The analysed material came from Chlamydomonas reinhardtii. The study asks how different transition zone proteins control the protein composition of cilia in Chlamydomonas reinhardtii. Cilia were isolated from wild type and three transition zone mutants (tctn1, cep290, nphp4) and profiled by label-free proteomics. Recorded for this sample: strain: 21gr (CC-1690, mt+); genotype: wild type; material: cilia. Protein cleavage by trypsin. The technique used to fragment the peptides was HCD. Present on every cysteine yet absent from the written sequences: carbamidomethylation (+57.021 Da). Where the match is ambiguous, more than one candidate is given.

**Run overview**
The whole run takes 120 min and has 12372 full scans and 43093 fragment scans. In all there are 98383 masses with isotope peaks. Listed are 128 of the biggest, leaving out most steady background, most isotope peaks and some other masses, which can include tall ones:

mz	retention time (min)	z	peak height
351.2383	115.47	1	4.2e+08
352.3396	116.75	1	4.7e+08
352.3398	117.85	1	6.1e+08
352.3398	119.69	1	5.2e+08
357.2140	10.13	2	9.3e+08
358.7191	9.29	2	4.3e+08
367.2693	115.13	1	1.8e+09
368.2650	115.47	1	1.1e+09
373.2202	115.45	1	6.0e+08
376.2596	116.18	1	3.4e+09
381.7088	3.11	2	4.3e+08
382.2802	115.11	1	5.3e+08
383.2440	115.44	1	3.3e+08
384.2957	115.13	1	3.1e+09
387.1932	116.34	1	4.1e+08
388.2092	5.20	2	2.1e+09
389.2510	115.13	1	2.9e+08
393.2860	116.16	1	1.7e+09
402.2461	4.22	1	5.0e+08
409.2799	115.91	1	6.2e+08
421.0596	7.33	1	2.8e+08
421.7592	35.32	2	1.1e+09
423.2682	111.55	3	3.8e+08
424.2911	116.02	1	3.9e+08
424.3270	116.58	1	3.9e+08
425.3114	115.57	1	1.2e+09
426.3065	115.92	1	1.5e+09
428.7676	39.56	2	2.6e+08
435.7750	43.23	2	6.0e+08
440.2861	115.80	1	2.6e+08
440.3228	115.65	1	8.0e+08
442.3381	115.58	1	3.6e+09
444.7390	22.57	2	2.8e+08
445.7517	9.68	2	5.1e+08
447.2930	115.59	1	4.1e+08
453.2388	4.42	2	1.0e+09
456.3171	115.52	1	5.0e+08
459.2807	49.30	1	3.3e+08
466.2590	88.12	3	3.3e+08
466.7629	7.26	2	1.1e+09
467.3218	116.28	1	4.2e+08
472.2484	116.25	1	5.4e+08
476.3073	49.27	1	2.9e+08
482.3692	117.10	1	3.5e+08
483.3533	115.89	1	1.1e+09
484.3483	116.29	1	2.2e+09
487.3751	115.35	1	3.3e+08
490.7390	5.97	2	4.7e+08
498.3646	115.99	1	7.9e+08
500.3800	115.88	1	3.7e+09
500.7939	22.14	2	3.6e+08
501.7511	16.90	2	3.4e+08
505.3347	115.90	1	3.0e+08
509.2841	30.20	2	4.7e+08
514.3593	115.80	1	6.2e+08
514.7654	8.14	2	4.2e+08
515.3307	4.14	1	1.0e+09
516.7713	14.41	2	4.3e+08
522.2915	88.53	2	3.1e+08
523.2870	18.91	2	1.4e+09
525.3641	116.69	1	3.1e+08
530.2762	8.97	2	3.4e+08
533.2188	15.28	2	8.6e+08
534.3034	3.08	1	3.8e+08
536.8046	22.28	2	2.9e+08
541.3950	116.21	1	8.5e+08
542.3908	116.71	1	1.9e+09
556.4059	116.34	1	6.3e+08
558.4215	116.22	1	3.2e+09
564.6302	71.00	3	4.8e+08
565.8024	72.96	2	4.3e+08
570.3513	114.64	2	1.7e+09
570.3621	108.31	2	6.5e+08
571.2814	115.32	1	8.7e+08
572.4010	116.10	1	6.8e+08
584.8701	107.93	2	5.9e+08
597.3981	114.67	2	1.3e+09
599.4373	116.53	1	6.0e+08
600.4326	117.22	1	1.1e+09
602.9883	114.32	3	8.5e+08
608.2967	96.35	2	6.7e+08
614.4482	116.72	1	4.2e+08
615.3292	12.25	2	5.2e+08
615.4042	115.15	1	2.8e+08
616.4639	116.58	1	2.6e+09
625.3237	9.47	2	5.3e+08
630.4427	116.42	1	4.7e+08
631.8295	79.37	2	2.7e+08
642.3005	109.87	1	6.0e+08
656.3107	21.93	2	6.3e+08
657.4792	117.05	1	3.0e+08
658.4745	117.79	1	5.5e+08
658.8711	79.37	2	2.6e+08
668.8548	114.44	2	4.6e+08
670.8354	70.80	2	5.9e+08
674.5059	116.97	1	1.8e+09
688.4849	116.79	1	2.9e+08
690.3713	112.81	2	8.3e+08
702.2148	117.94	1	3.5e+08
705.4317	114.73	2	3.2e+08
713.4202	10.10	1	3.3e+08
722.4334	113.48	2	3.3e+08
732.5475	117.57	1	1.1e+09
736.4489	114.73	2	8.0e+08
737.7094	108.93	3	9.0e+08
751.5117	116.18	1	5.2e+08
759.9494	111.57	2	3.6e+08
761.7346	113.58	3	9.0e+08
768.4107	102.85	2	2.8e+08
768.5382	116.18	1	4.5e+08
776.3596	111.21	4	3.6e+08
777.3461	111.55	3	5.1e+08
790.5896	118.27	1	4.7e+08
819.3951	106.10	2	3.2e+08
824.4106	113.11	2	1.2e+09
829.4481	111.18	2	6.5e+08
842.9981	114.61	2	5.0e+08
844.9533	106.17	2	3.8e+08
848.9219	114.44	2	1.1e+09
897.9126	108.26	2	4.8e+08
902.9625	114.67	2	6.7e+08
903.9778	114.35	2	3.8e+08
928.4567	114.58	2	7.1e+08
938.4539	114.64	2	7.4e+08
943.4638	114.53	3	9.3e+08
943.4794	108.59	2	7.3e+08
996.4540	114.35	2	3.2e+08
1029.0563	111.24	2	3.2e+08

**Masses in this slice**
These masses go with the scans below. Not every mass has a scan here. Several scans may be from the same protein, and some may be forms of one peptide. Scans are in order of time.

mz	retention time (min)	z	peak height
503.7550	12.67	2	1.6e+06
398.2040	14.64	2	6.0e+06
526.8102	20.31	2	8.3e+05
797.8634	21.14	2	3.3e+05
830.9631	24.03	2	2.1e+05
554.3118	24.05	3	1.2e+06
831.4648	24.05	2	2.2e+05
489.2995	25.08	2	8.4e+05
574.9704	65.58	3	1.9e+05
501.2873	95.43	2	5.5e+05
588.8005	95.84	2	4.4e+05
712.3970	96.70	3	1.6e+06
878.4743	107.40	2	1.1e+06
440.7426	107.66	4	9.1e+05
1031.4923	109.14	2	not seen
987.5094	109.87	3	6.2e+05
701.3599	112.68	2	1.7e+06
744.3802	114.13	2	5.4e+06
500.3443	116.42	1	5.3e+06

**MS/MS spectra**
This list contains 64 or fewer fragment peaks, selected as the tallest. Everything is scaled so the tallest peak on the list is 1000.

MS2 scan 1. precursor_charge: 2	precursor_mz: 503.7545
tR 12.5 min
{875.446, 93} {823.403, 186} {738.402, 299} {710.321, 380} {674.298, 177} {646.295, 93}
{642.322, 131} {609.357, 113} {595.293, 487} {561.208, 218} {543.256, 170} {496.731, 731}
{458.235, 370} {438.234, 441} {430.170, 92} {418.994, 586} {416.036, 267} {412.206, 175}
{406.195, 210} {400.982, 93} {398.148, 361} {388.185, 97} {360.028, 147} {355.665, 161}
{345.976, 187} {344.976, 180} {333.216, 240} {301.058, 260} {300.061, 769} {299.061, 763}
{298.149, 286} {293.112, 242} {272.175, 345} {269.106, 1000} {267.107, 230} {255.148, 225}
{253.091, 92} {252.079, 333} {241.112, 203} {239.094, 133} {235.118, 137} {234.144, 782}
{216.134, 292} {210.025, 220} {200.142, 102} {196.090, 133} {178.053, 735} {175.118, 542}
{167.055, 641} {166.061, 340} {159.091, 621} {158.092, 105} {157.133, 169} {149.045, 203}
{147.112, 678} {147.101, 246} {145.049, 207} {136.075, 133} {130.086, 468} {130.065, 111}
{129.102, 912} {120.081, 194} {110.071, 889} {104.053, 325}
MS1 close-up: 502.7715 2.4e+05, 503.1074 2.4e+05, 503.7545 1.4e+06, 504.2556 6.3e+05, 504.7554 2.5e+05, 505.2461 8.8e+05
Top hit: MHEYLVSK (99%)
Matched peaks:
{875.446, 93}[none] {823.403, 186}[none] {738.402, 299}[y6] {710.321, 380}[none] {674.298, 177}[b5] {646.295, 93}[none]
{642.322, 131}[none] {609.357, 113}[y5] {595.293, 487}[none] {561.208, 218}[b4] {543.256, 170}[int HEYL] {496.731, 731}[none]
{458.235, 370}[none] {438.234, 441}[y7++] {430.170, 92}[int HEY] {418.994, 586}[none] {416.036, 267}[none] {412.206, 175}[none]
{406.195, 210}[int EYL] {400.982, 93}[none] {398.148, 361}[b3] {388.185, 97}[int EYL-H2O] {360.028, 147}[none] {355.665, 161}[none]
{345.976, 187}[none] {344.976, 180}[none] {333.216, 240}[y3] {301.058, 260}[none] {300.061, 769}[none] {299.061, 763}[none]
{298.149, 286}[none] {293.112, 242}[none] {272.175, 345}[none] {269.106, 1000}[b2] {267.107, 230}[none] {255.148, 225}[none]
{253.091, 92}[none] {252.079, 333}[none] {241.112, 203}[a2] {239.094, 133}[none] {235.118, 137}[none] {234.144, 782}[y2]
{216.134, 292}[y2-H2O] {210.025, 220}[none] {200.142, 102}[none] {196.090, 133}[none] {178.053, 735}[none] {175.118, 542}[none]
{167.055, 641}[none] {166.061, 340}[none] {159.091, 621}[none] {158.092, 105}[none] {157.133, 169}[none] {149.045, 203}[none]
{147.112, 678}[y1] {147.101, 246}[none] {145.049, 207}[none] {136.075, 133}[Y immonium] {130.086, 468}[y1-NH3] {130.065, 111}[none]
{129.102, 912}[y1-H2O] {120.081, 194}[none] {110.071, 889}[H immonium] {104.053, 325}[M immonium]

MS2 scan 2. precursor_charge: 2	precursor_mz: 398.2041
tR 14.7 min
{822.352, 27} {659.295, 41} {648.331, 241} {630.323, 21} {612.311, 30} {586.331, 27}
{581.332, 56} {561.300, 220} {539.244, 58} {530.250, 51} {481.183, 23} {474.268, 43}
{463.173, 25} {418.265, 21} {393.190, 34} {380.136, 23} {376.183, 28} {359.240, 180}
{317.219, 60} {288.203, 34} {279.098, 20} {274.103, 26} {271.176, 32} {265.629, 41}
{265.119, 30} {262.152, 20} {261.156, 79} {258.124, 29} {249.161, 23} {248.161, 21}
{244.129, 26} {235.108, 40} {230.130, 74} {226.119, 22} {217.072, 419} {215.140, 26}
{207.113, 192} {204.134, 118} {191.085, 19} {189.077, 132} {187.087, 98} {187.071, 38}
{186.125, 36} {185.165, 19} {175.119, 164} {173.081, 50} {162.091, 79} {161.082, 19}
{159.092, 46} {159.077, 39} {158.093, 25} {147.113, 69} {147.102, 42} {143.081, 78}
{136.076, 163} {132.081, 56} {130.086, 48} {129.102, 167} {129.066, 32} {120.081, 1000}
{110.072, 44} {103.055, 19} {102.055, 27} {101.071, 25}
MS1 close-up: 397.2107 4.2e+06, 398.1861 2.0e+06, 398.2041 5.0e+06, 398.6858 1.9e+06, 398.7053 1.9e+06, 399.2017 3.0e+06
Top hit: FSSDALR (99%)
Matched peaks:
{822.352, 27}[none] {659.295, 41}[none] {648.331, 241}[y6] {630.323, 21}[y6-H2O] {612.311, 30}[none] {586.331, 27}[none]
{581.332, 56}[none] {561.300, 220}[y5] {539.244, 58}[none] {530.250, 51}[none] {481.183, 23}[none] {474.268, 43}[y4]
{463.173, 25}[none] {418.265, 21}[none] {393.190, 34}[none] {380.136, 23}[none] {376.183, 28}[none] {359.240, 180}[y3]
{317.219, 60}[none] {288.203, 34}[y2] {279.098, 20}[none] {274.103, 26}[int SDA] {271.176, 32}[y2-NH3] {265.629, 41}[none]
{265.119, 30}[none] {262.152, 20}[none] {261.156, 79}[none] {258.124, 29}[none] {249.161, 23}[none] {248.161, 21}[none]
{244.129, 26}[none] {235.108, 40}[b2] {230.130, 74}[none] {226.119, 22}[none] {217.072, 419}[none] {215.140, 26}[none]
{207.113, 192}[a2] {204.134, 118}[none] {191.085, 19}[none] {189.077, 132}[none] {187.087, 98}[none] {187.071, 38}[int DA]
{186.125, 36}[none] {185.165, 19}[none] {175.119, 164}[y1] {173.081, 50}[none] {162.091, 79}[none] {161.082, 19}[none]
{159.092, 46}[none] {159.077, 39}[int DA-CO] {158.093, 25}[y1-NH3] {147.113, 69}[none] {147.102, 42}[none] {143.081, 78}[none]
{136.076, 163}[none] {132.081, 56}[none] {130.086, 48}[none] {129.102, 167}[none] {129.066, 32}[none] {120.081, 1000}[F immonium]
{110.072, 44}[none] {103.055, 19}[none] {102.055, 27}[none] {101.071, 25}[none]

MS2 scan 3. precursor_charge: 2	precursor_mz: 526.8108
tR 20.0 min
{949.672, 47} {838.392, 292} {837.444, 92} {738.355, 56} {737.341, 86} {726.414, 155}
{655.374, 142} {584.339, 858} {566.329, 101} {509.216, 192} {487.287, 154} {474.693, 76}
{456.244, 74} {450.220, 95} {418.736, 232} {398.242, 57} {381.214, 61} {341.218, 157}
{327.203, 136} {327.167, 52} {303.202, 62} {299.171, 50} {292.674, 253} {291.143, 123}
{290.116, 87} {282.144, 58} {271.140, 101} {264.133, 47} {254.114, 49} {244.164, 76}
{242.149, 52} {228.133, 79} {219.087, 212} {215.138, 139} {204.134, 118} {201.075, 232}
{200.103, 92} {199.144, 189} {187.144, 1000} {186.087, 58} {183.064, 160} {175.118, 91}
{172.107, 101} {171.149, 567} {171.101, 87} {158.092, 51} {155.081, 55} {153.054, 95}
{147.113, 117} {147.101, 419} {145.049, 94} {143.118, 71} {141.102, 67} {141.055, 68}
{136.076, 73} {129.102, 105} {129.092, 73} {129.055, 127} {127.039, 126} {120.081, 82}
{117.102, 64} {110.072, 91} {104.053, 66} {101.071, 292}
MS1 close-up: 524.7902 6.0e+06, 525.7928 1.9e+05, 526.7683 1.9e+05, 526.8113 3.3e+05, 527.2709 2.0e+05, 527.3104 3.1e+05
Top hit: VVQAAPPSVGK (99%)
Matched peaks:
{949.672, 47}[none] {838.392, 292}[none] {837.444, 92}[y9-NH3] {738.355, 56}[none] {737.341, 86}[none] {726.414, 155}[y8]
{655.374, 142}[y7] {584.339, 858}[y6] {566.329, 101}[b6] {509.216, 192}[none] {487.287, 154}[y5] {474.693, 76}[none]
{456.244, 74}[none] {450.220, 95}[none] {418.736, 232}[y9-H2O++] {398.242, 57}[b4] {381.214, 61}[b4-NH3] {341.218, 157}[none]
{327.203, 136}[b3] {327.167, 52}[none] {303.202, 62}[y3] {299.171, 50}[int VQA] {292.674, 253}[y6++] {291.143, 123}[none]
{290.116, 87}[none] {282.144, 58}[int PPS] {271.140, 101}[int QAA] {264.133, 47}[int PPS-H2O] {254.114, 49}[none] {244.164, 76}[none]
{242.149, 52}[none] {228.133, 79}[none] {219.087, 212}[none] {215.138, 139}[none] {204.134, 118}[y2] {201.075, 232}[none]
{200.103, 92}[none] {199.144, 189}[b2] {187.144, 1000}[none] {186.087, 58}[none] {183.064, 160}[none] {175.118, 91}[none]
{172.107, 101}[none] {171.149, 567}[a2] {171.101, 87}[none] {158.092, 51}[none] {155.081, 55}[none] {153.054, 95}[none]
{147.113, 117}[y1] {147.101, 419}[none] {145.049, 94}[none] {143.118, 71}[none] {141.102, 67}[none] {141.055, 68}[none]
{136.076, 73}[none] {129.102, 105}[y1-H2O] {129.092, 73}[none] {129.055, 127}[none] {127.039, 126}[none] {120.081, 82}[none]
{117.102, 64}[none] {110.072, 91}[none] {104.053, 66}[none] {101.071, 292}[Q immonium]

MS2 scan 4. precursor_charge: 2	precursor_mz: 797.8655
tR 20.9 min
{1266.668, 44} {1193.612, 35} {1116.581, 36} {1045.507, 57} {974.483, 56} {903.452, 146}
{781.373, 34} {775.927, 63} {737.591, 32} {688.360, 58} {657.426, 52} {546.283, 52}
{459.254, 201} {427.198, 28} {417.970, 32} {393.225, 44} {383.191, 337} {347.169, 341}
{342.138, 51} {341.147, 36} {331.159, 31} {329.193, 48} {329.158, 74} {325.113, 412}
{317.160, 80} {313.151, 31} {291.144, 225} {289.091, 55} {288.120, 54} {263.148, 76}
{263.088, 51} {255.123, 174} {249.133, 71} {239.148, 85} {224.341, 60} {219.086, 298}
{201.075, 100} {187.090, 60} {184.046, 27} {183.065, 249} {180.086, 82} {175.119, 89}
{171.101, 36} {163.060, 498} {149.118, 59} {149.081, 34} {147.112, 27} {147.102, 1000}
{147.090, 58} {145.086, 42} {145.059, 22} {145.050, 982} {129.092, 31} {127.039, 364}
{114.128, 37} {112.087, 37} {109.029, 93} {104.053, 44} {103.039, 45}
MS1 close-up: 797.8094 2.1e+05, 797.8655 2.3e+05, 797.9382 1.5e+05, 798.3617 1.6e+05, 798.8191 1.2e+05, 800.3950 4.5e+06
Top hit: MMSEAAAGSAAASPSGAK (90%)
Matched peaks:
{1266.668, 44}[none] {1193.612, 35}[none] {1116.581, 36}[y14] {1045.507, 57}[y13] {974.483, 56}[y12] {903.452, 146}[y11]
{781.373, 34}[none] {775.927, 63}[none] {737.591, 32}[none] {688.360, 58}[y8] {657.426, 52}[none] {546.283, 52}[y6]
{459.254, 201}[y5] {427.198, 28}[none] {417.970, 32}[none] {393.225, 44}[none] {383.191, 337}[none] {347.169, 341}[none]
{342.138, 51}[none] {341.147, 36}[none] {331.159, 31}[none] {329.193, 48}[none] {329.158, 74}[none] {325.113, 412}[none]
{317.160, 80}[none] {313.151, 31}[none] {291.144, 225}[none] {289.091, 55}[none] {288.120, 54}[none] {263.148, 76}[none]
{263.088, 51}[b2] {255.123, 174}[none] {249.133, 71}[none] {239.148, 85}[none] {224.341, 60}[none] {219.086, 298}[none]
{201.075, 100}[none] {187.090, 60}[none] {184.046, 27}[none] {183.065, 249}[none] {180.086, 82}[none] {175.119, 89}[none]
{171.101, 36}[none] {163.060, 498}[none] {149.118, 59}[none] {149.081, 34}[none] {147.112, 27}[y1] {147.102, 1000}[none]
{147.090, 58}[none] {145.086, 42}[none] {145.059, 22}[none] {145.050, 982}[none] {129.092, 31}[none] {127.039, 364}[none]
{114.128, 37}[none] {112.087, 37}[none] {109.029, 93}[none] {104.053, 44}[M immonium] {103.039, 45}[none]

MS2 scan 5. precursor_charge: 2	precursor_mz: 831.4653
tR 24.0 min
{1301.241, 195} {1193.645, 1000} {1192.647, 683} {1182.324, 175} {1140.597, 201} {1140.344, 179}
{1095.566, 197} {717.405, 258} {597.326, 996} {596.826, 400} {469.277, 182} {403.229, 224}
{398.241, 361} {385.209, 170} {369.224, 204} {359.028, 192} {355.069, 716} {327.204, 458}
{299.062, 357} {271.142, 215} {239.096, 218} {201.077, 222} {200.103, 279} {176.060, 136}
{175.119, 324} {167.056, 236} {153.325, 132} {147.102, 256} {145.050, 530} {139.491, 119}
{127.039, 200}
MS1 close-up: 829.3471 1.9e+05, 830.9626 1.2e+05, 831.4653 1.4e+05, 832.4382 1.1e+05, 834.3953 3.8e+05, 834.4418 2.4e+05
Top hit: VVQAAPPSVGKPSGNPR via the M+1 peak (80%)
Matched peaks:
{1301.241, 195}[none] {1193.645, 1000}[y12 iso1] {1192.647, 683}[y12] {1182.324, 175}[none] {1140.597, 201}[none] {1140.344, 179}[none]
{1095.566, 197}[none] {717.405, 258}[none] {597.326, 996}[y12++ iso1] {596.826, 400}[y12++] {469.277, 182}[b5] {403.229, 224}[none]
{398.241, 361}[b4] {385.209, 170}[none] {369.224, 204}[none] {359.028, 192}[none] {355.069, 716}[none] {327.204, 458}[b3]
{299.062, 357}[none] {271.142, 215}[int QAA] {239.096, 218}[none] {201.077, 222}[none] {200.103, 279}[none] {176.060, 136}[none]
{175.119, 324}[y1] {167.056, 236}[none] {153.325, 132}[none] {147.102, 256}[none] {145.050, 530}[none] {139.491, 119}[none]
{127.039, 200}[none]

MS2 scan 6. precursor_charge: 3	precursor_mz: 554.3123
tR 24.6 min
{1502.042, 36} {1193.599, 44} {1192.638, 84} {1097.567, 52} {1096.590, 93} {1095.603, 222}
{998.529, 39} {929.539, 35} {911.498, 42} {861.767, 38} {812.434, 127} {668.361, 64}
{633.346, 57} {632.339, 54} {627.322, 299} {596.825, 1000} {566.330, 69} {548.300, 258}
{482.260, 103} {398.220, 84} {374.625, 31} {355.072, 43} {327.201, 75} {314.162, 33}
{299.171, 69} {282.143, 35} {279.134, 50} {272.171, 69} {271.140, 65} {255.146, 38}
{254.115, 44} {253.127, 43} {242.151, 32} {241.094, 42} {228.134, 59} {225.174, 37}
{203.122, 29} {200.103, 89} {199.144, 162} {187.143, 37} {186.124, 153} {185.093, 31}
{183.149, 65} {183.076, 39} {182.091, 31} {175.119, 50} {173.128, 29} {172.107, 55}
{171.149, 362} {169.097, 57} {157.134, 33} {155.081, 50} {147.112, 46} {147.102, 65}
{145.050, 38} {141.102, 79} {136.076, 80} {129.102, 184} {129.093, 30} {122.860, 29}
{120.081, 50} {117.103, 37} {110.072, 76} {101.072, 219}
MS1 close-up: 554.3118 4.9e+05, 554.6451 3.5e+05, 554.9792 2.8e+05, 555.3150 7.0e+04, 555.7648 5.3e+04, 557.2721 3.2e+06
Against scan 3, this peptide measures about 608.31 Da heavier. The peaks in common include that scan's b2, b3 and b6. Moved by the same mass, divided by the ion's charge: that scan's y2 to 812.434 (y8 here), y3 to 911.498 (y9 here), y5 to 1095.603 (y11 here), y6 to 1192.638 (y12 here), y6++ to 596.825 (y12++ here).
Top hit: VVQAAPPSVGKPSGNPR (99%)
Matched peaks:
{1502.042, 36}[none] {1193.599, 44}[none] {1192.638, 84}[y12] {1097.567, 52}[none] {1096.590, 93}[none] {1095.603, 222}[y11]
{998.529, 39}[y10] {929.539, 35}[none] {911.498, 42}[y9] {861.767, 38}[none] {812.434, 127}[y8] {668.361, 64}[none]
{633.346, 57}[none] {632.339, 54}[y13++] {627.322, 299}[y6] {596.825, 1000}[y12++] {566.330, 69}[b6] {548.300, 258}[y11++]
{482.260, 103}[none] {398.220, 84}[none] {374.625, 31}[none] {355.072, 43}[none] {327.201, 75}[b3] {314.162, 33}[y6++]
{299.171, 69}[int VQA] {282.143, 35}[int PPS] {279.134, 50}[none] {272.171, 69}[y2] {271.140, 65}[int QAA] {255.146, 38}[y2-NH3]
{254.115, 44}[none] {253.127, 43}[none] {242.151, 32}[none] {241.094, 42}[none] {228.134, 59}[int VQ] {225.174, 37}[none]
{203.122, 29}[none] {200.103, 89}[int QA] {199.144, 162}[b2] {187.143, 37}[none] {186.124, 153}[int GK] {185.093, 31}[int PS]
{183.149, 65}[none] {183.076, 39}[none] {182.091, 31}[none] {175.119, 50}[y1] {173.128, 29}[none] {172.107, 55}[int QA-CO]
{171.149, 362}[a2] {169.097, 57}[int AP] {157.134, 33}[none] {155.081, 50}[none] {147.112, 46}[none] {147.102, 65}[none]
{145.050, 38}[none] {141.102, 79}[int AP-CO] {136.076, 80}[none] {129.102, 184}[none] {129.093, 30}[none] {122.860, 29}[none]
{120.081, 50}[none] {117.103, 37}[none] {110.072, 76}[none] {101.072, 219}[Q immonium]

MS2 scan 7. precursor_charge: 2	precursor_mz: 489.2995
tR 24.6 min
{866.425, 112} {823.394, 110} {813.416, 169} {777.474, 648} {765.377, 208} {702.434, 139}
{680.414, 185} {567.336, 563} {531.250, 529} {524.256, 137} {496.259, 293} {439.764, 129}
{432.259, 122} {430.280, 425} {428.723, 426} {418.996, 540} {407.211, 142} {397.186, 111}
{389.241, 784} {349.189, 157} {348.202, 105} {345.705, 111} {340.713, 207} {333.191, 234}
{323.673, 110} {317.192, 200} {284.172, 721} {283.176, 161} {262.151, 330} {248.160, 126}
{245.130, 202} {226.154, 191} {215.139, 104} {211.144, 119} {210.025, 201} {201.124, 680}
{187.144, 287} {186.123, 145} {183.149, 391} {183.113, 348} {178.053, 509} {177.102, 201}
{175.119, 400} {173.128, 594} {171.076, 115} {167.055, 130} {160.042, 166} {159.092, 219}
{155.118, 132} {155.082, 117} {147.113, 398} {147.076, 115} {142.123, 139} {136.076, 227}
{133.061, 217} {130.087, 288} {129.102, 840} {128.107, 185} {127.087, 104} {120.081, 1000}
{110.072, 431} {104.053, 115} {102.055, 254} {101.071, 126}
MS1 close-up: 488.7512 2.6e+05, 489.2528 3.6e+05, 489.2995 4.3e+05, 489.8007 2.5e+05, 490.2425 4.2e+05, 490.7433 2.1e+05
Top hit: ISPLHLAAR (90%)
Matched peaks:
{866.425, 112}[none] {823.394, 110}[none] {813.416, 169}[none] {777.474, 648}[y7] {765.377, 208}[none] {702.434, 139}[none]
{680.414, 185}[y6] {567.336, 563}[y5] {531.250, 529}[none] {524.256, 137}[none] {496.259, 293}[none] {439.764, 129}[none]
{432.259, 122}[none] {430.280, 425}[y4] {428.723, 426}[none] {418.996, 540}[none] {407.211, 142}[none] {397.186, 111}[none]
{389.241, 784}[y7++] {349.189, 157}[none] {348.202, 105}[int PLH] {345.705, 111}[none] {340.713, 207}[y6++] {333.191, 234}[none]
{323.673, 110}[none] {317.192, 200}[y3] {284.172, 721}[y5++] {283.176, 161}[none] {262.151, 330}[none] {248.160, 126}[none]
{245.130, 202}[none] {226.154, 191}[none] {215.139, 104}[none] {211.144, 119}[none] {210.025, 201}[none] {201.124, 680}[b2]
{187.144, 287}[none] {186.123, 145}[none] {183.149, 391}[none] {183.113, 348}[b2-H2O] {178.053, 509}[none] {177.102, 201}[none]
{175.119, 400}[y1] {173.128, 594}[a2] {171.076, 115}[none] {167.055, 130}[none] {160.042, 166}[none] {159.092, 219}[none]
{155.118, 132}[none] {155.082, 117}[none] {147.113, 398}[none] {147.076, 115}[none] {142.123, 139}[none] {136.076, 227}[none]
{133.061, 217}[none] {130.087, 288}[none] {129.102, 840}[none] {128.107, 185}[none] {127.087, 104}[none] {120.081, 1000}[none]
{110.072, 431}[H immonium] {104.053, 115}[none] {102.055, 254}[none] {101.071, 126}[none]

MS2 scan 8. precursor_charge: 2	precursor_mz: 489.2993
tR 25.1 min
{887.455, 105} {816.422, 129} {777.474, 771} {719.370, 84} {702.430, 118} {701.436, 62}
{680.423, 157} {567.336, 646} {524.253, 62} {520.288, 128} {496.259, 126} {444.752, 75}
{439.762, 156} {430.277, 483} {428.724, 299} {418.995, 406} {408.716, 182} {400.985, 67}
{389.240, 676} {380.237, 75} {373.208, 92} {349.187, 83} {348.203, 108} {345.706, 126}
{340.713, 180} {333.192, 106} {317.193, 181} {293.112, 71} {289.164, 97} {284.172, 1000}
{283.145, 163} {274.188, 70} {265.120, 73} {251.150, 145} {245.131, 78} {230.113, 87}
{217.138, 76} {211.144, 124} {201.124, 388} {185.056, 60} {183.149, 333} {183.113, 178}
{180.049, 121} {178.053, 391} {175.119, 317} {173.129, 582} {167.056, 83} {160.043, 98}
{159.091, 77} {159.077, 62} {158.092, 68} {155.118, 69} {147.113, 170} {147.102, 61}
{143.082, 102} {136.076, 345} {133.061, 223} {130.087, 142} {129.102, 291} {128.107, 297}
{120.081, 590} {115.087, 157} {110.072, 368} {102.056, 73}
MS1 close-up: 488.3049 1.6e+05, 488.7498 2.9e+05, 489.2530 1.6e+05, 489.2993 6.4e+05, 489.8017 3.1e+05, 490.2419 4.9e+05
Same precursor as scan 7. Recurring here: that scan's y3, y4, y5, y5++, y6, y6++, y7 and y7++.
Top hit: ISPLHLAAR (95%)
Matched peaks:
{887.455, 105}[none] {816.422, 129}[none] {777.474, 771}[y7] {719.370, 84}[none] {702.430, 118}[none] {701.436, 62}[none]
{680.423, 157}[y6] {567.336, 646}[y5] {524.253, 62}[none] {520.288, 128}[none] {496.259, 126}[none] {444.752, 75}[none]
{439.762, 156}[none] {430.277, 483}[y4] {428.724, 299}[none] {418.995, 406}[none] {408.716, 182}[none] {400.985, 67}[none]
{389.240, 676}[y7++] {380.237, 75}[none] {373.208, 92}[none] {349.187, 83}[none] {348.203, 108}[int PLH] {345.706, 126}[none]
{340.713, 180}[y6++] {333.192, 106}[none] {317.193, 181}[y3] {293.112, 71}[none] {289.164, 97}[none] {284.172, 1000}[y5++]
{283.145, 163}[none] {274.188, 70}[none] {265.120, 73}[none] {251.150, 145}[int LH] {245.131, 78}[none] {230.113, 87}[none]
{217.138, 76}[none] {211.144, 124}[int PL] {201.124, 388}[b2] {185.056, 60}[none] {183.149, 333}[int PL-CO] {183.113, 178}[b2-H2O]
{180.049, 121}[none] {178.053, 391}[none] {175.119, 317}[y1] {173.129, 582}[a2] {167.056, 83}[none] {160.043, 98}[none]
{159.091, 77}[none] {159.077, 62}[none] {158.092, 68}[y1-NH3] {155.118, 69}[none] {147.113, 170}[none] {147.102, 61}[none]
{143.082, 102}[int AA] {136.076, 345}[none] {133.061, 223}[none] {130.087, 142}[none] {129.102, 291}[none] {128.107, 297}[none]
{120.081, 590}[none] {115.087, 157}[int AA-CO] {110.072, 368}[H immonium] {102.056, 73}[none]

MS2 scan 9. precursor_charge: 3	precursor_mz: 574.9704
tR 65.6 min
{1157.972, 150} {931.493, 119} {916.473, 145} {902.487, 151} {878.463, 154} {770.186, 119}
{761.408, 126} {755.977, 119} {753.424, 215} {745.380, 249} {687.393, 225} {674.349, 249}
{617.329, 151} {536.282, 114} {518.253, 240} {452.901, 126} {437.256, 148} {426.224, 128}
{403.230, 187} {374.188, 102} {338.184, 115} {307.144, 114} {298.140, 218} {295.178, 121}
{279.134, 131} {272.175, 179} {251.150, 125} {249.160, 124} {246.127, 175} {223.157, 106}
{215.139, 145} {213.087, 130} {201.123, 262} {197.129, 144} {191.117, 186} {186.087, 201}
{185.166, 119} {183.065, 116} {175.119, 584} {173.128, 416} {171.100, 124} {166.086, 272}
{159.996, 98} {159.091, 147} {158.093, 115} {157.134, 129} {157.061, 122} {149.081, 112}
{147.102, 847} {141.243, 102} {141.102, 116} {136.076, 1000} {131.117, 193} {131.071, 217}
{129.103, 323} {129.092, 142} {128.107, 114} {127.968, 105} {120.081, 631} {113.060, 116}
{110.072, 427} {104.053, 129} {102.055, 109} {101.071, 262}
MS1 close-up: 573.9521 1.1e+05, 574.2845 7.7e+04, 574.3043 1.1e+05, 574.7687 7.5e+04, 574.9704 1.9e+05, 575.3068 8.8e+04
Top hit: SLHHVLYQAGVDLDR (99%)
Matched peaks:
{1157.972, 150}[none] {931.493, 119}[none] {916.473, 145}[none] {902.487, 151}[none] {878.463, 154}[none] {770.186, 119}[none]
{761.408, 126}[none] {755.977, 119}[none] {753.424, 215}[none] {745.380, 249}[y7] {687.393, 225}[b6] {674.349, 249}[y6]
{617.329, 151}[y5] {536.282, 114}[none] {518.253, 240}[y4] {452.901, 126}[none] {437.256, 148}[none] {426.224, 128}[none]
{403.230, 187}[y3] {374.188, 102}[none] {338.184, 115}[b3] {307.144, 114}[none] {298.140, 218}[none] {295.178, 121}[none]
{279.134, 131}[none] {272.175, 179}[none] {251.150, 125}[none] {249.160, 124}[none] {246.127, 175}[none] {223.157, 106}[none]
{215.139, 145}[none] {213.087, 130}[none] {201.123, 262}[b2] {197.129, 144}[none] {191.117, 186}[none] {186.087, 201}[none]
{185.166, 119}[none] {183.065, 116}[none] {175.119, 584}[y1] {173.128, 416}[a2] {171.100, 124}[none] {166.086, 272}[none]
{159.996, 98}[none] {159.091, 147}[none] {158.093, 115}[y1-NH3] {157.134, 129}[none] {157.061, 122}[none] {149.081, 112}[none]
{147.102, 847}[none] {141.243, 102}[none] {141.102, 116}[none] {136.076, 1000}[Y immonium] {131.117, 193}[none] {131.071, 217}[none]
{129.103, 323}[none] {129.092, 142}[none] {128.107, 114}[none] {127.968, 105}[none] {120.081, 631}[none] {113.060, 116}[none]
{110.072, 427}[H immonium] {104.053, 129}[none] {102.055, 109}[none] {101.071, 262}[Q immonium]

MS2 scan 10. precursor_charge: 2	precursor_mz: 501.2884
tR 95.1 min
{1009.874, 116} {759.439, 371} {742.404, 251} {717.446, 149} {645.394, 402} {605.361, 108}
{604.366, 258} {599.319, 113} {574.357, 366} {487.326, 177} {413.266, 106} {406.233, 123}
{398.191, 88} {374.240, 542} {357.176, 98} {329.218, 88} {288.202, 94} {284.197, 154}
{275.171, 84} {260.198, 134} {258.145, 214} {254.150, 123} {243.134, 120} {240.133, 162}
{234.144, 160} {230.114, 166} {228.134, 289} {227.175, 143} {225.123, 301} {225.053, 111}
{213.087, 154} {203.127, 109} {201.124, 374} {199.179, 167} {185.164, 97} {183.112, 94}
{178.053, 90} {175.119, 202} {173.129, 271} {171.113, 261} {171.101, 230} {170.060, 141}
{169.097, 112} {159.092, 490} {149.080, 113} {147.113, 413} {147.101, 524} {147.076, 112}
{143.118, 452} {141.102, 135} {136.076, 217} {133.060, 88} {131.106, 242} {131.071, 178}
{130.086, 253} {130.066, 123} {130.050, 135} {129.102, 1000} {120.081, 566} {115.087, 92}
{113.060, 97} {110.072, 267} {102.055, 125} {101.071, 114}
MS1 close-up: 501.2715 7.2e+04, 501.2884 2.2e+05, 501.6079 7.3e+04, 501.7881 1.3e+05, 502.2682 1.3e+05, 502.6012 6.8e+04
Top hit: (+42.01)-SLNASLGGLK (99%)
Matched peaks:
{1009.874, 116}[none] {759.439, 371}[y8] {742.404, 251}[y8-NH3] {717.446, 149}[none] {645.394, 402}[y7] {605.361, 108}[none]
{604.366, 258}[none] {599.319, 113}[none] {574.357, 366}[y6] {487.326, 177}[y5] {413.266, 106}[none] {406.233, 123}[none]
{398.191, 88}[none] {374.240, 542}[y4] {357.176, 98}[b3] {329.218, 88}[none] {288.202, 94}[none] {284.197, 154}[none]
{275.171, 84}[none] {260.198, 134}[y2] {258.145, 214}[int SLG] {254.150, 123}[none] {243.134, 120}[b2] {240.133, 162}[int SLG-H2O]
{234.144, 160}[none] {230.114, 166}[none] {228.134, 289}[int LGG] {227.175, 143}[none] {225.123, 301}[b2-H2O] {225.053, 111}[none]
{213.087, 154}[none] {203.127, 109}[none] {201.124, 374}[none] {199.179, 167}[none] {185.164, 97}[none] {183.112, 94}[none]
{178.053, 90}[none] {175.119, 202}[none] {173.129, 271}[none] {171.113, 261}[none] {171.101, 230}[none] {170.060, 141}[none]
{169.097, 112}[none] {159.092, 490}[none] {149.080, 113}[none] {147.113, 413}[y1] {147.101, 524}[none] {147.076, 112}[none]
{143.118, 452}[none] {141.102, 135}[none] {136.076, 217}[none] {133.060, 88}[none] {131.106, 242}[none] {131.071, 178}[none]
{130.086, 253}[y1-NH3] {130.066, 123}[none] {130.050, 135}[b1] {129.102, 1000}[y1-H2O] {120.081, 566}[none] {115.087, 92}[none]
{113.060, 97}[none] {110.072, 267}[none] {102.055, 125}[a1] {101.071, 114}[none]

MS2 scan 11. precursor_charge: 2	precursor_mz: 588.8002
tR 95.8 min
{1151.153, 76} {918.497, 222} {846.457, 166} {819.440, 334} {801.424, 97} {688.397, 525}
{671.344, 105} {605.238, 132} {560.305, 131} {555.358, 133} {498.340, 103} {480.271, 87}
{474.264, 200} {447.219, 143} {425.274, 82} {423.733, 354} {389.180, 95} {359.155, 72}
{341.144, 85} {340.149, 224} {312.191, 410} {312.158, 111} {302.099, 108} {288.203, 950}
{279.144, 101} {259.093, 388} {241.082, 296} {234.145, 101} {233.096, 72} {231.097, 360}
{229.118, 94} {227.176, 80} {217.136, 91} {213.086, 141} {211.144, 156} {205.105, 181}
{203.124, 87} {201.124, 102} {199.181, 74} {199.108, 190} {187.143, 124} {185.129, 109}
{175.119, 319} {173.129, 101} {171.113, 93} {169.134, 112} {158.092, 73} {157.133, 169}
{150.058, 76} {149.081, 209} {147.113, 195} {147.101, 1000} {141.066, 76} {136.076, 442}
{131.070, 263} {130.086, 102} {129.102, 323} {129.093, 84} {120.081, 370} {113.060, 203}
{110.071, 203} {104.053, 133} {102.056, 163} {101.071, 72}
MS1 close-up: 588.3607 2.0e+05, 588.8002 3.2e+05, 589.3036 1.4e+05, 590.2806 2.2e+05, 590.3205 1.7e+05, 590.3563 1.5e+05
Top hit: EEVMTLADLR (99%)
Matched peaks:
{1151.153, 76}[none] {918.497, 222}[none] {846.457, 166}[none] {819.440, 334}[y7] {801.424, 97}[y7-H2O] {688.397, 525}[y6]
{671.344, 105}[none] {605.238, 132}[none] {560.305, 131}[none] {555.358, 133}[none] {498.340, 103}[none] {480.271, 87}[none]
{474.264, 200}[y4] {447.219, 143}[none] {425.274, 82}[none] {423.733, 354}[none] {389.180, 95}[none] {359.155, 72}[none]
{341.144, 85}[none] {340.149, 224}[b3-H2O] {312.191, 410}[none] {312.158, 111}[none] {302.099, 108}[none] {288.203, 950}[y2]
{279.144, 101}[none] {259.093, 388}[b2] {241.082, 296}[b2-H2O] {234.145, 101}[none] {233.096, 72}[none] {231.097, 360}[a2]
{229.118, 94}[none] {227.176, 80}[none] {217.136, 91}[none] {213.086, 141}[none] {211.144, 156}[none] {205.105, 181}[none]
{203.124, 87}[none] {201.124, 102}[none] {199.181, 74}[none] {199.108, 190}[none] {187.143, 124}[none] {185.129, 109}[none]
{175.119, 319}[y1] {173.129, 101}[none] {171.113, 93}[none] {169.134, 112}[none] {158.092, 73}[y1-NH3] {157.133, 169}[none]
{150.058, 76}[none] {149.081, 209}[none] {147.113, 195}[none] {147.101, 1000}[none] {141.066, 76}[none] {136.076, 442}[none]
{131.070, 263}[none] {130.086, 102}[none] {129.102, 323}[none] {129.093, 84}[none] {120.081, 370}[none] {113.060, 203}[none]
{110.071, 203}[none] {104.053, 133}[M immonium] {102.056, 163}[a1] {101.071, 72}[none]

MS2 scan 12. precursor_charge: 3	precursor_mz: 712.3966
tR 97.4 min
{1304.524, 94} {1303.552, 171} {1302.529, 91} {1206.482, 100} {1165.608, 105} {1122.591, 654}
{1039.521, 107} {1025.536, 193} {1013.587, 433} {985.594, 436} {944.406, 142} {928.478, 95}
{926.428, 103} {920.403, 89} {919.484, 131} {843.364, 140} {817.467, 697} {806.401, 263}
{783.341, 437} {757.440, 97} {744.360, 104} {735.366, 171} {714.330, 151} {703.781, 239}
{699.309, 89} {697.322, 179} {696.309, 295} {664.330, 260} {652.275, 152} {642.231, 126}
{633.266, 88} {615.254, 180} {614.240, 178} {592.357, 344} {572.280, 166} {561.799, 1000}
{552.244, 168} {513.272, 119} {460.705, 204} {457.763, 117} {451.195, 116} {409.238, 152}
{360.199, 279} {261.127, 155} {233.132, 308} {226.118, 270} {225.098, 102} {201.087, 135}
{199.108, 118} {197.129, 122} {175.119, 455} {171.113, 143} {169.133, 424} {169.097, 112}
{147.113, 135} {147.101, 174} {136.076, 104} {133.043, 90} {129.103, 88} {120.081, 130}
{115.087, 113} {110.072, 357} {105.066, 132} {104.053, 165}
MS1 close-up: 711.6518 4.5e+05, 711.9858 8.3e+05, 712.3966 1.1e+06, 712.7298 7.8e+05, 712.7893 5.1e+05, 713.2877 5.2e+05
Top hit: RPPVAAPQPVPPALTAPDGAGR (90%)
Matched peaks:
{1304.524, 94}[none] {1303.552, 171}[none] {1302.529, 91}[none] {1206.482, 100}[none] {1165.608, 105}[none] {1122.591, 654}[y12]
{1039.521, 107}[none] {1025.536, 193}[y11] {1013.587, 433}[b10] {985.594, 436}[a10] {944.406, 142}[none] {928.478, 95}[y10]
{926.428, 103}[none] {920.403, 89}[none] {919.484, 131}[none] {843.364, 140}[none] {817.467, 697}[b8] {806.401, 263}[none]
{783.341, 437}[none] {757.440, 97}[none] {744.360, 104}[y8] {735.366, 171}[none] {714.330, 151}[none] {703.781, 239}[none]
{699.309, 89}[none] {697.322, 179}[none] {696.309, 295}[none] {664.330, 260}[none] {652.275, 152}[none] {642.231, 126}[none]
{633.266, 88}[none] {615.254, 180}[none] {614.240, 178}[none] {592.357, 344}[b6] {572.280, 166}[y6] {561.799, 1000}[y12++]
{552.244, 168}[none] {513.272, 119}[y11++] {460.705, 204}[none] {457.763, 117}[b9++] {451.195, 116}[none] {409.238, 152}[b8++]
{360.199, 279}[y4] {261.127, 155}[none] {233.132, 308}[none] {226.118, 270}[none] {225.098, 102}[none] {201.087, 135}[none]
{199.108, 118}[none] {197.129, 122}[none] {175.119, 455}[y1] {171.113, 143}[none] {169.133, 424}[none] {169.097, 112}[none]
{147.113, 135}[none] {147.101, 174}[none] {136.076, 104}[none] {133.043, 90}[none] {129.103, 88}[none] {120.081, 130}[none]
{115.087, 113}[none] {110.072, 357}[none] {105.066, 132}[none] {104.053, 165}[none]

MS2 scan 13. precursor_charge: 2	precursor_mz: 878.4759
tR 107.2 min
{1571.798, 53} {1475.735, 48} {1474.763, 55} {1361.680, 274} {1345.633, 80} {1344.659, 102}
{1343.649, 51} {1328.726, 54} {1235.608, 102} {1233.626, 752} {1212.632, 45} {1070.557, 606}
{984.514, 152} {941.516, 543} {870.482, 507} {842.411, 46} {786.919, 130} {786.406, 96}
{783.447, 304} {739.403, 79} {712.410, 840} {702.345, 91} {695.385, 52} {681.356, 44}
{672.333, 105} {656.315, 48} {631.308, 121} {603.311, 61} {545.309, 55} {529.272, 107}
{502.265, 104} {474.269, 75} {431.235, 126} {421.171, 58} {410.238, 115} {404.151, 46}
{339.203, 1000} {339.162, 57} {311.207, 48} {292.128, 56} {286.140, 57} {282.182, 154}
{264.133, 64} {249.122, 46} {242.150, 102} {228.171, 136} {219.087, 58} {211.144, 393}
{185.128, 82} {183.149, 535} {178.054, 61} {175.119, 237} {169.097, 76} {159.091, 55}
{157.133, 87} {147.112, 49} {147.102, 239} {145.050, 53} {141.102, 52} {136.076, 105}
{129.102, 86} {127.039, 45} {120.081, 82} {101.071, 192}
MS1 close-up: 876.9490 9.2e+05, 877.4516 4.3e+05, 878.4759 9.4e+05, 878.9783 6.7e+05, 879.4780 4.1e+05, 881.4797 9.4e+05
Top hit: LAPLQYEASAPALGGAAR (99%)
Matched peaks:
{1571.798, 53}[y16] {1475.735, 48}[none] {1474.763, 55}[y15] {1361.680, 274}[y14] {1345.633, 80}[none] {1344.659, 102}[y14-NH3]
{1343.649, 51}[none] {1328.726, 54}[none] {1235.608, 102}[none] {1233.626, 752}[y13] {1212.632, 45}[b12] {1070.557, 606}[y12]
{984.514, 152}[none] {941.516, 543}[y11] {870.482, 507}[y10] {842.411, 46}[none] {786.919, 130}[none] {786.406, 96}[y16++]
{783.447, 304}[y9] {739.403, 79}[none] {712.410, 840}[y8] {702.345, 91}[int PLQYEA] {695.385, 52}[y8-NH3] {681.356, 44}[none]
{672.333, 105}[y14-H2O++] {656.315, 48}[none] {631.308, 121}[int PLQYE] {603.311, 61}[none] {545.309, 55}[none] {529.272, 107}[none]
{502.265, 104}[int PLQY] {474.269, 75}[none] {431.235, 126}[y5] {421.171, 58}[int QYE] {410.238, 115}[int APLQ] {404.151, 46}[none]
{339.203, 1000}[int PLQ] {339.162, 57}[none] {311.207, 48}[none] {292.128, 56}[int QY] {286.140, 57}[none] {282.182, 154}[b3]
{264.133, 64}[int QY-CO] {249.122, 46}[none] {242.150, 102}[int LQ] {228.171, 136}[none] {219.087, 58}[none] {211.144, 393}[int PL]
{185.128, 82}[b2] {183.149, 535}[int PL-CO] {178.054, 61}[none] {175.119, 237}[y1] {169.097, 76}[int AP] {159.091, 55}[none]
{157.133, 87}[a2] {147.112, 49}[none] {147.102, 239}[none] {145.050, 53}[none] {141.102, 52}[int AP-CO] {136.076, 105}[Y immonium]
{129.102, 86}[none] {127.039, 45}[none] {120.081, 82}[none] {101.071, 192}[Q immonium]

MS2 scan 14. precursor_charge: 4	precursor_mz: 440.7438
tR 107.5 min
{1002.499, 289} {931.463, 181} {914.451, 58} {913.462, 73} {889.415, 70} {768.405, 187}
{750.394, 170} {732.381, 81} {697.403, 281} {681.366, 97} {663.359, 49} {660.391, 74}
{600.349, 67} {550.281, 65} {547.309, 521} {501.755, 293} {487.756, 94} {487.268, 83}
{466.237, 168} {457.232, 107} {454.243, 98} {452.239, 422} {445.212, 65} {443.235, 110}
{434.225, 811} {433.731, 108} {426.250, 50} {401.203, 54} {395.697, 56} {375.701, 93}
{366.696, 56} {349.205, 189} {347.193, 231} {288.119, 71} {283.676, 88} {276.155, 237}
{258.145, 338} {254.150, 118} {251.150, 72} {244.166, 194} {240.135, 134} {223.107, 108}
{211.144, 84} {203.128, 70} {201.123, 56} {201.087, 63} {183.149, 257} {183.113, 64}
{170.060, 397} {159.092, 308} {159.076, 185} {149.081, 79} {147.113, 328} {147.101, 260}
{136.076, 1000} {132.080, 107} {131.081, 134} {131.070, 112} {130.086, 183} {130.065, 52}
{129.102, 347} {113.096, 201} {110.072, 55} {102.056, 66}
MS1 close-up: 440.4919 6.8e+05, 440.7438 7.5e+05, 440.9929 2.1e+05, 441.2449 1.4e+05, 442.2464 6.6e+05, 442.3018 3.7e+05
Top hit: none found

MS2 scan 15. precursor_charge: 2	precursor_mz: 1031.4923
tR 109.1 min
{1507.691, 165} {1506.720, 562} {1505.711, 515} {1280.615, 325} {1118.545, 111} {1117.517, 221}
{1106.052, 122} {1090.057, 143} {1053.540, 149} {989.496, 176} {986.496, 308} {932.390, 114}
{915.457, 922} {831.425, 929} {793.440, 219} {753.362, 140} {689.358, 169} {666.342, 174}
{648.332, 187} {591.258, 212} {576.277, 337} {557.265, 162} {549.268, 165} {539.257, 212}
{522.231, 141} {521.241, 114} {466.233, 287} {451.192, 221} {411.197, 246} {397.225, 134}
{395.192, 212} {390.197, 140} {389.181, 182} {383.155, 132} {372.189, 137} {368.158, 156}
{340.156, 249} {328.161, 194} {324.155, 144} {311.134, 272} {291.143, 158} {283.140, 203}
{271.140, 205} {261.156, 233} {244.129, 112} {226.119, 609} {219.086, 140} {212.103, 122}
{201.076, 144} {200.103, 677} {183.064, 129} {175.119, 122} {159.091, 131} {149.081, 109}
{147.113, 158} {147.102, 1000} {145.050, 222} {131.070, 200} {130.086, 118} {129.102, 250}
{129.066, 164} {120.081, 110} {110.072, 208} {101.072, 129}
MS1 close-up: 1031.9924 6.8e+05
Top hit: AQAGAGTPQYMAPELWENK (99%)
Matched peaks:
{1507.691, 165}[none] {1506.720, 562}[y12 iso1] {1505.711, 515}[y12] {1280.615, 325}[none] {1118.545, 111}[none] {1117.517, 221}[none]
{1106.052, 122}[none] {1090.057, 143}[none] {1053.540, 149}[none] {989.496, 176}[none] {986.496, 308}[y8] {932.390, 114}[none]
{915.457, 922}[y7] {831.425, 929}[none] {793.440, 219}[none] {753.362, 140}[y12++] {689.358, 169}[y5] {666.342, 174}[none]
{648.332, 187}[none] {591.258, 212}[int PQYMA] {576.277, 337}[y4] {557.265, 162}[b7] {549.268, 165}[none] {539.257, 212}[b7-H2O]
{522.231, 141}[none] {521.241, 114}[none] {466.233, 287}[none] {451.192, 221}[none] {411.197, 246}[none] {397.225, 134}[none]
{395.192, 212}[none] {390.197, 140}[y3] {389.181, 182}[int PQY] {383.155, 132}[none] {372.189, 137}[y3-H2O] {368.158, 156}[none]
{340.156, 249}[none] {328.161, 194}[b4] {324.155, 144}[none] {311.134, 272}[b4-NH3] {291.143, 158}[none] {283.140, 203}[none]
{271.140, 205}[b3] {261.156, 233}[y2] {244.129, 112}[y2-NH3] {226.119, 609}[none] {219.086, 140}[none] {212.103, 122}[none]
{201.076, 144}[none] {200.103, 677}[b2] {183.064, 129}[none] {175.119, 122}[none] {159.091, 131}[W immonium] {149.081, 109}[none]
{147.113, 158}[y1] {147.102, 1000}[none] {145.050, 222}[none] {131.070, 200}[none] {130.086, 118}[y1-NH3] {129.102, 250}[y1-H2O]
{129.066, 164}[none] {120.081, 110}[none] {110.072, 208}[none] {101.072, 129}[Q immonium]

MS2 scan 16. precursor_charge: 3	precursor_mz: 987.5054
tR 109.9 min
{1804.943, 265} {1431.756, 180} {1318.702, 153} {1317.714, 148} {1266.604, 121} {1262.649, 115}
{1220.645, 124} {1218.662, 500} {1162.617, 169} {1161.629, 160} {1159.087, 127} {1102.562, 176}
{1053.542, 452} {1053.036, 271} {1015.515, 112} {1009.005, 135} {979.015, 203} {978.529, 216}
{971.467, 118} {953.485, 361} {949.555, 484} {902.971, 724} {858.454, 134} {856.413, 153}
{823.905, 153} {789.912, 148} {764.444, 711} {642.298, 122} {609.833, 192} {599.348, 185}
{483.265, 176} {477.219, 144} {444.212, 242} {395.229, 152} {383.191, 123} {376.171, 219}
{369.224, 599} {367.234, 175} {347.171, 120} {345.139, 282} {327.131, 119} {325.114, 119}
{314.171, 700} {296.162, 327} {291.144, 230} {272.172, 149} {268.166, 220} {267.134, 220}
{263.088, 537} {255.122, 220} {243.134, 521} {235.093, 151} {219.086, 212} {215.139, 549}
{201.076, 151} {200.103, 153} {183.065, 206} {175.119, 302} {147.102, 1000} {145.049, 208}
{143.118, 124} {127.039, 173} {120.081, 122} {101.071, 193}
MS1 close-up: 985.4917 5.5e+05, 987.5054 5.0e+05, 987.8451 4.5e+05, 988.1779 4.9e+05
Top hit: ELAVSEQVAQTPEFGGVGPDGKPLANPPR (90%)
Matched peaks:
{1804.943, 265}[y18] {1431.756, 180}[y15] {1318.702, 153}[none] {1317.714, 148}[y13] {1266.604, 121}[none] {1262.649, 115}[none]
{1220.645, 124}[none] {1218.662, 500}[y12] {1162.617, 169}[none] {1161.629, 160}[y11] {1159.087, 127}[none] {1102.562, 176}[y22++]
{1053.542, 452}[y21++ iso1] {1053.036, 271}[y21++] {1015.515, 112}[none] {1009.005, 135}[y20-NH3++] {979.015, 203}[none] {978.529, 216}[none]
{971.467, 118}[none] {953.485, 361}[y19++] {949.555, 484}[y9] {902.971, 724}[y18++] {858.454, 134}[none] {856.413, 153}[none]
{823.905, 153}[none] {789.912, 148}[y16++] {764.444, 711}[y7] {642.298, 122}[none] {609.833, 192}[y12++] {599.348, 185}[none]
{483.265, 176}[y4] {477.219, 144}[none] {444.212, 242}[int VSEQ] {395.229, 152}[b4-H2O] {383.191, 123}[none] {376.171, 219}[none]
{369.224, 599}[y3] {367.234, 175}[none] {347.171, 120}[none] {345.139, 282}[int SEQ] {327.131, 119}[int GPDG] {325.114, 119}[none]
{314.171, 700}[b3] {296.162, 327}[b3-H2O] {291.144, 230}[none] {272.172, 149}[y2] {268.166, 220}[none] {267.134, 220}[none]
{263.088, 537}[none] {255.122, 220}[none] {243.134, 521}[b2] {235.093, 151}[none] {219.086, 212}[none] {215.139, 549}[a2]
{201.076, 151}[none] {200.103, 153}[int AQ] {183.065, 206}[none] {175.119, 302}[y1] {147.102, 1000}[none] {145.049, 208}[none]
{143.118, 124}[none] {127.039, 173}[none] {120.081, 122}[F immonium] {101.071, 193}[Q immonium]

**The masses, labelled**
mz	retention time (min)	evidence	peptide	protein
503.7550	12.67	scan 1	MHEYLVSK	Uncharacterized protein (A8IU61)
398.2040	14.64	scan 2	FSSDALR	Uncharacterized protein (A8IU61)
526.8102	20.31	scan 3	VVQAAPPSVGK	Uncharacterized protein (A8IU61)
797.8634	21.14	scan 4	MMSEAAAGSAAASPSGAK	Uncharacterized protein (A8IU61)
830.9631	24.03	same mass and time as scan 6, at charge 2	VVQAAPPSVGKPSGNPR	Uncharacterized protein (A8IU61)
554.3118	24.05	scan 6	VVQAAPPSVGKPSGNPR	Uncharacterized protein (A8IU61)
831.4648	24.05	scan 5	VVQAAPPSVGKPSGNPR via the M+1 peak (uncertain)	Uncharacterized protein (A8IU61), if the peptide is right
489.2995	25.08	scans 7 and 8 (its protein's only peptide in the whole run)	ISPLHLAAR	Uncharacterized protein (A8IU95) (rests on one peptide)
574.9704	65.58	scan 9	SLHHVLYQAGVDLDR	Protein kinase domain-containing protein (A0A2K3DIA9)
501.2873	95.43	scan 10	(+42.01)-SLNASLGGLK	Protein kinase domain-containing protein (A0A2K3DIA9)
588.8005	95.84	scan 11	EEVMTLADLR	Protein kinase domain-containing protein (A0A2K3DIA9)
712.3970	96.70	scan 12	RPPVAAPQPVPPALTAPDGAGR	Uncharacterized protein (A8IU61)
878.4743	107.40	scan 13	LAPLQYEASAPALGGAAR	Uncharacterized protein (A8IU61)
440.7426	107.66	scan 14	unknown	-
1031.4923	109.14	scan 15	AQAGAGTPQYMAPELWENK	Protein kinase domain-containing protein (A0A2K3DIA9)
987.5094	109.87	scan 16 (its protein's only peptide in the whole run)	ELAVSEQVAQTPEFGGVGPDGKPLANPPR	Uncharacterized protein (A8IHG3) (rests on one peptide)
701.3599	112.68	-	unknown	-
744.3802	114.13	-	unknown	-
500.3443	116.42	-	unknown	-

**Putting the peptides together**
- Scans 1, 2, 3, 4, 6, 12 and 13: 7 peptides of Uncharacterized protein (CHLRE_07g350350v5, A8IU61). These scans cover residues 14-21, 36-52, 279-296, 464-470, 494-511 and 1001-1022 of its 1301 residues. Scan 5 may belong here too.
- Scans 9, 10, 11 and 15: 4 peptides of Protein kinase domain-containing protein (CHLRE_08g384900v5, A0A2K3DIA9). These scans cover residues 2-11, 92-101, 128-142 and 197-215 of its 300 residues.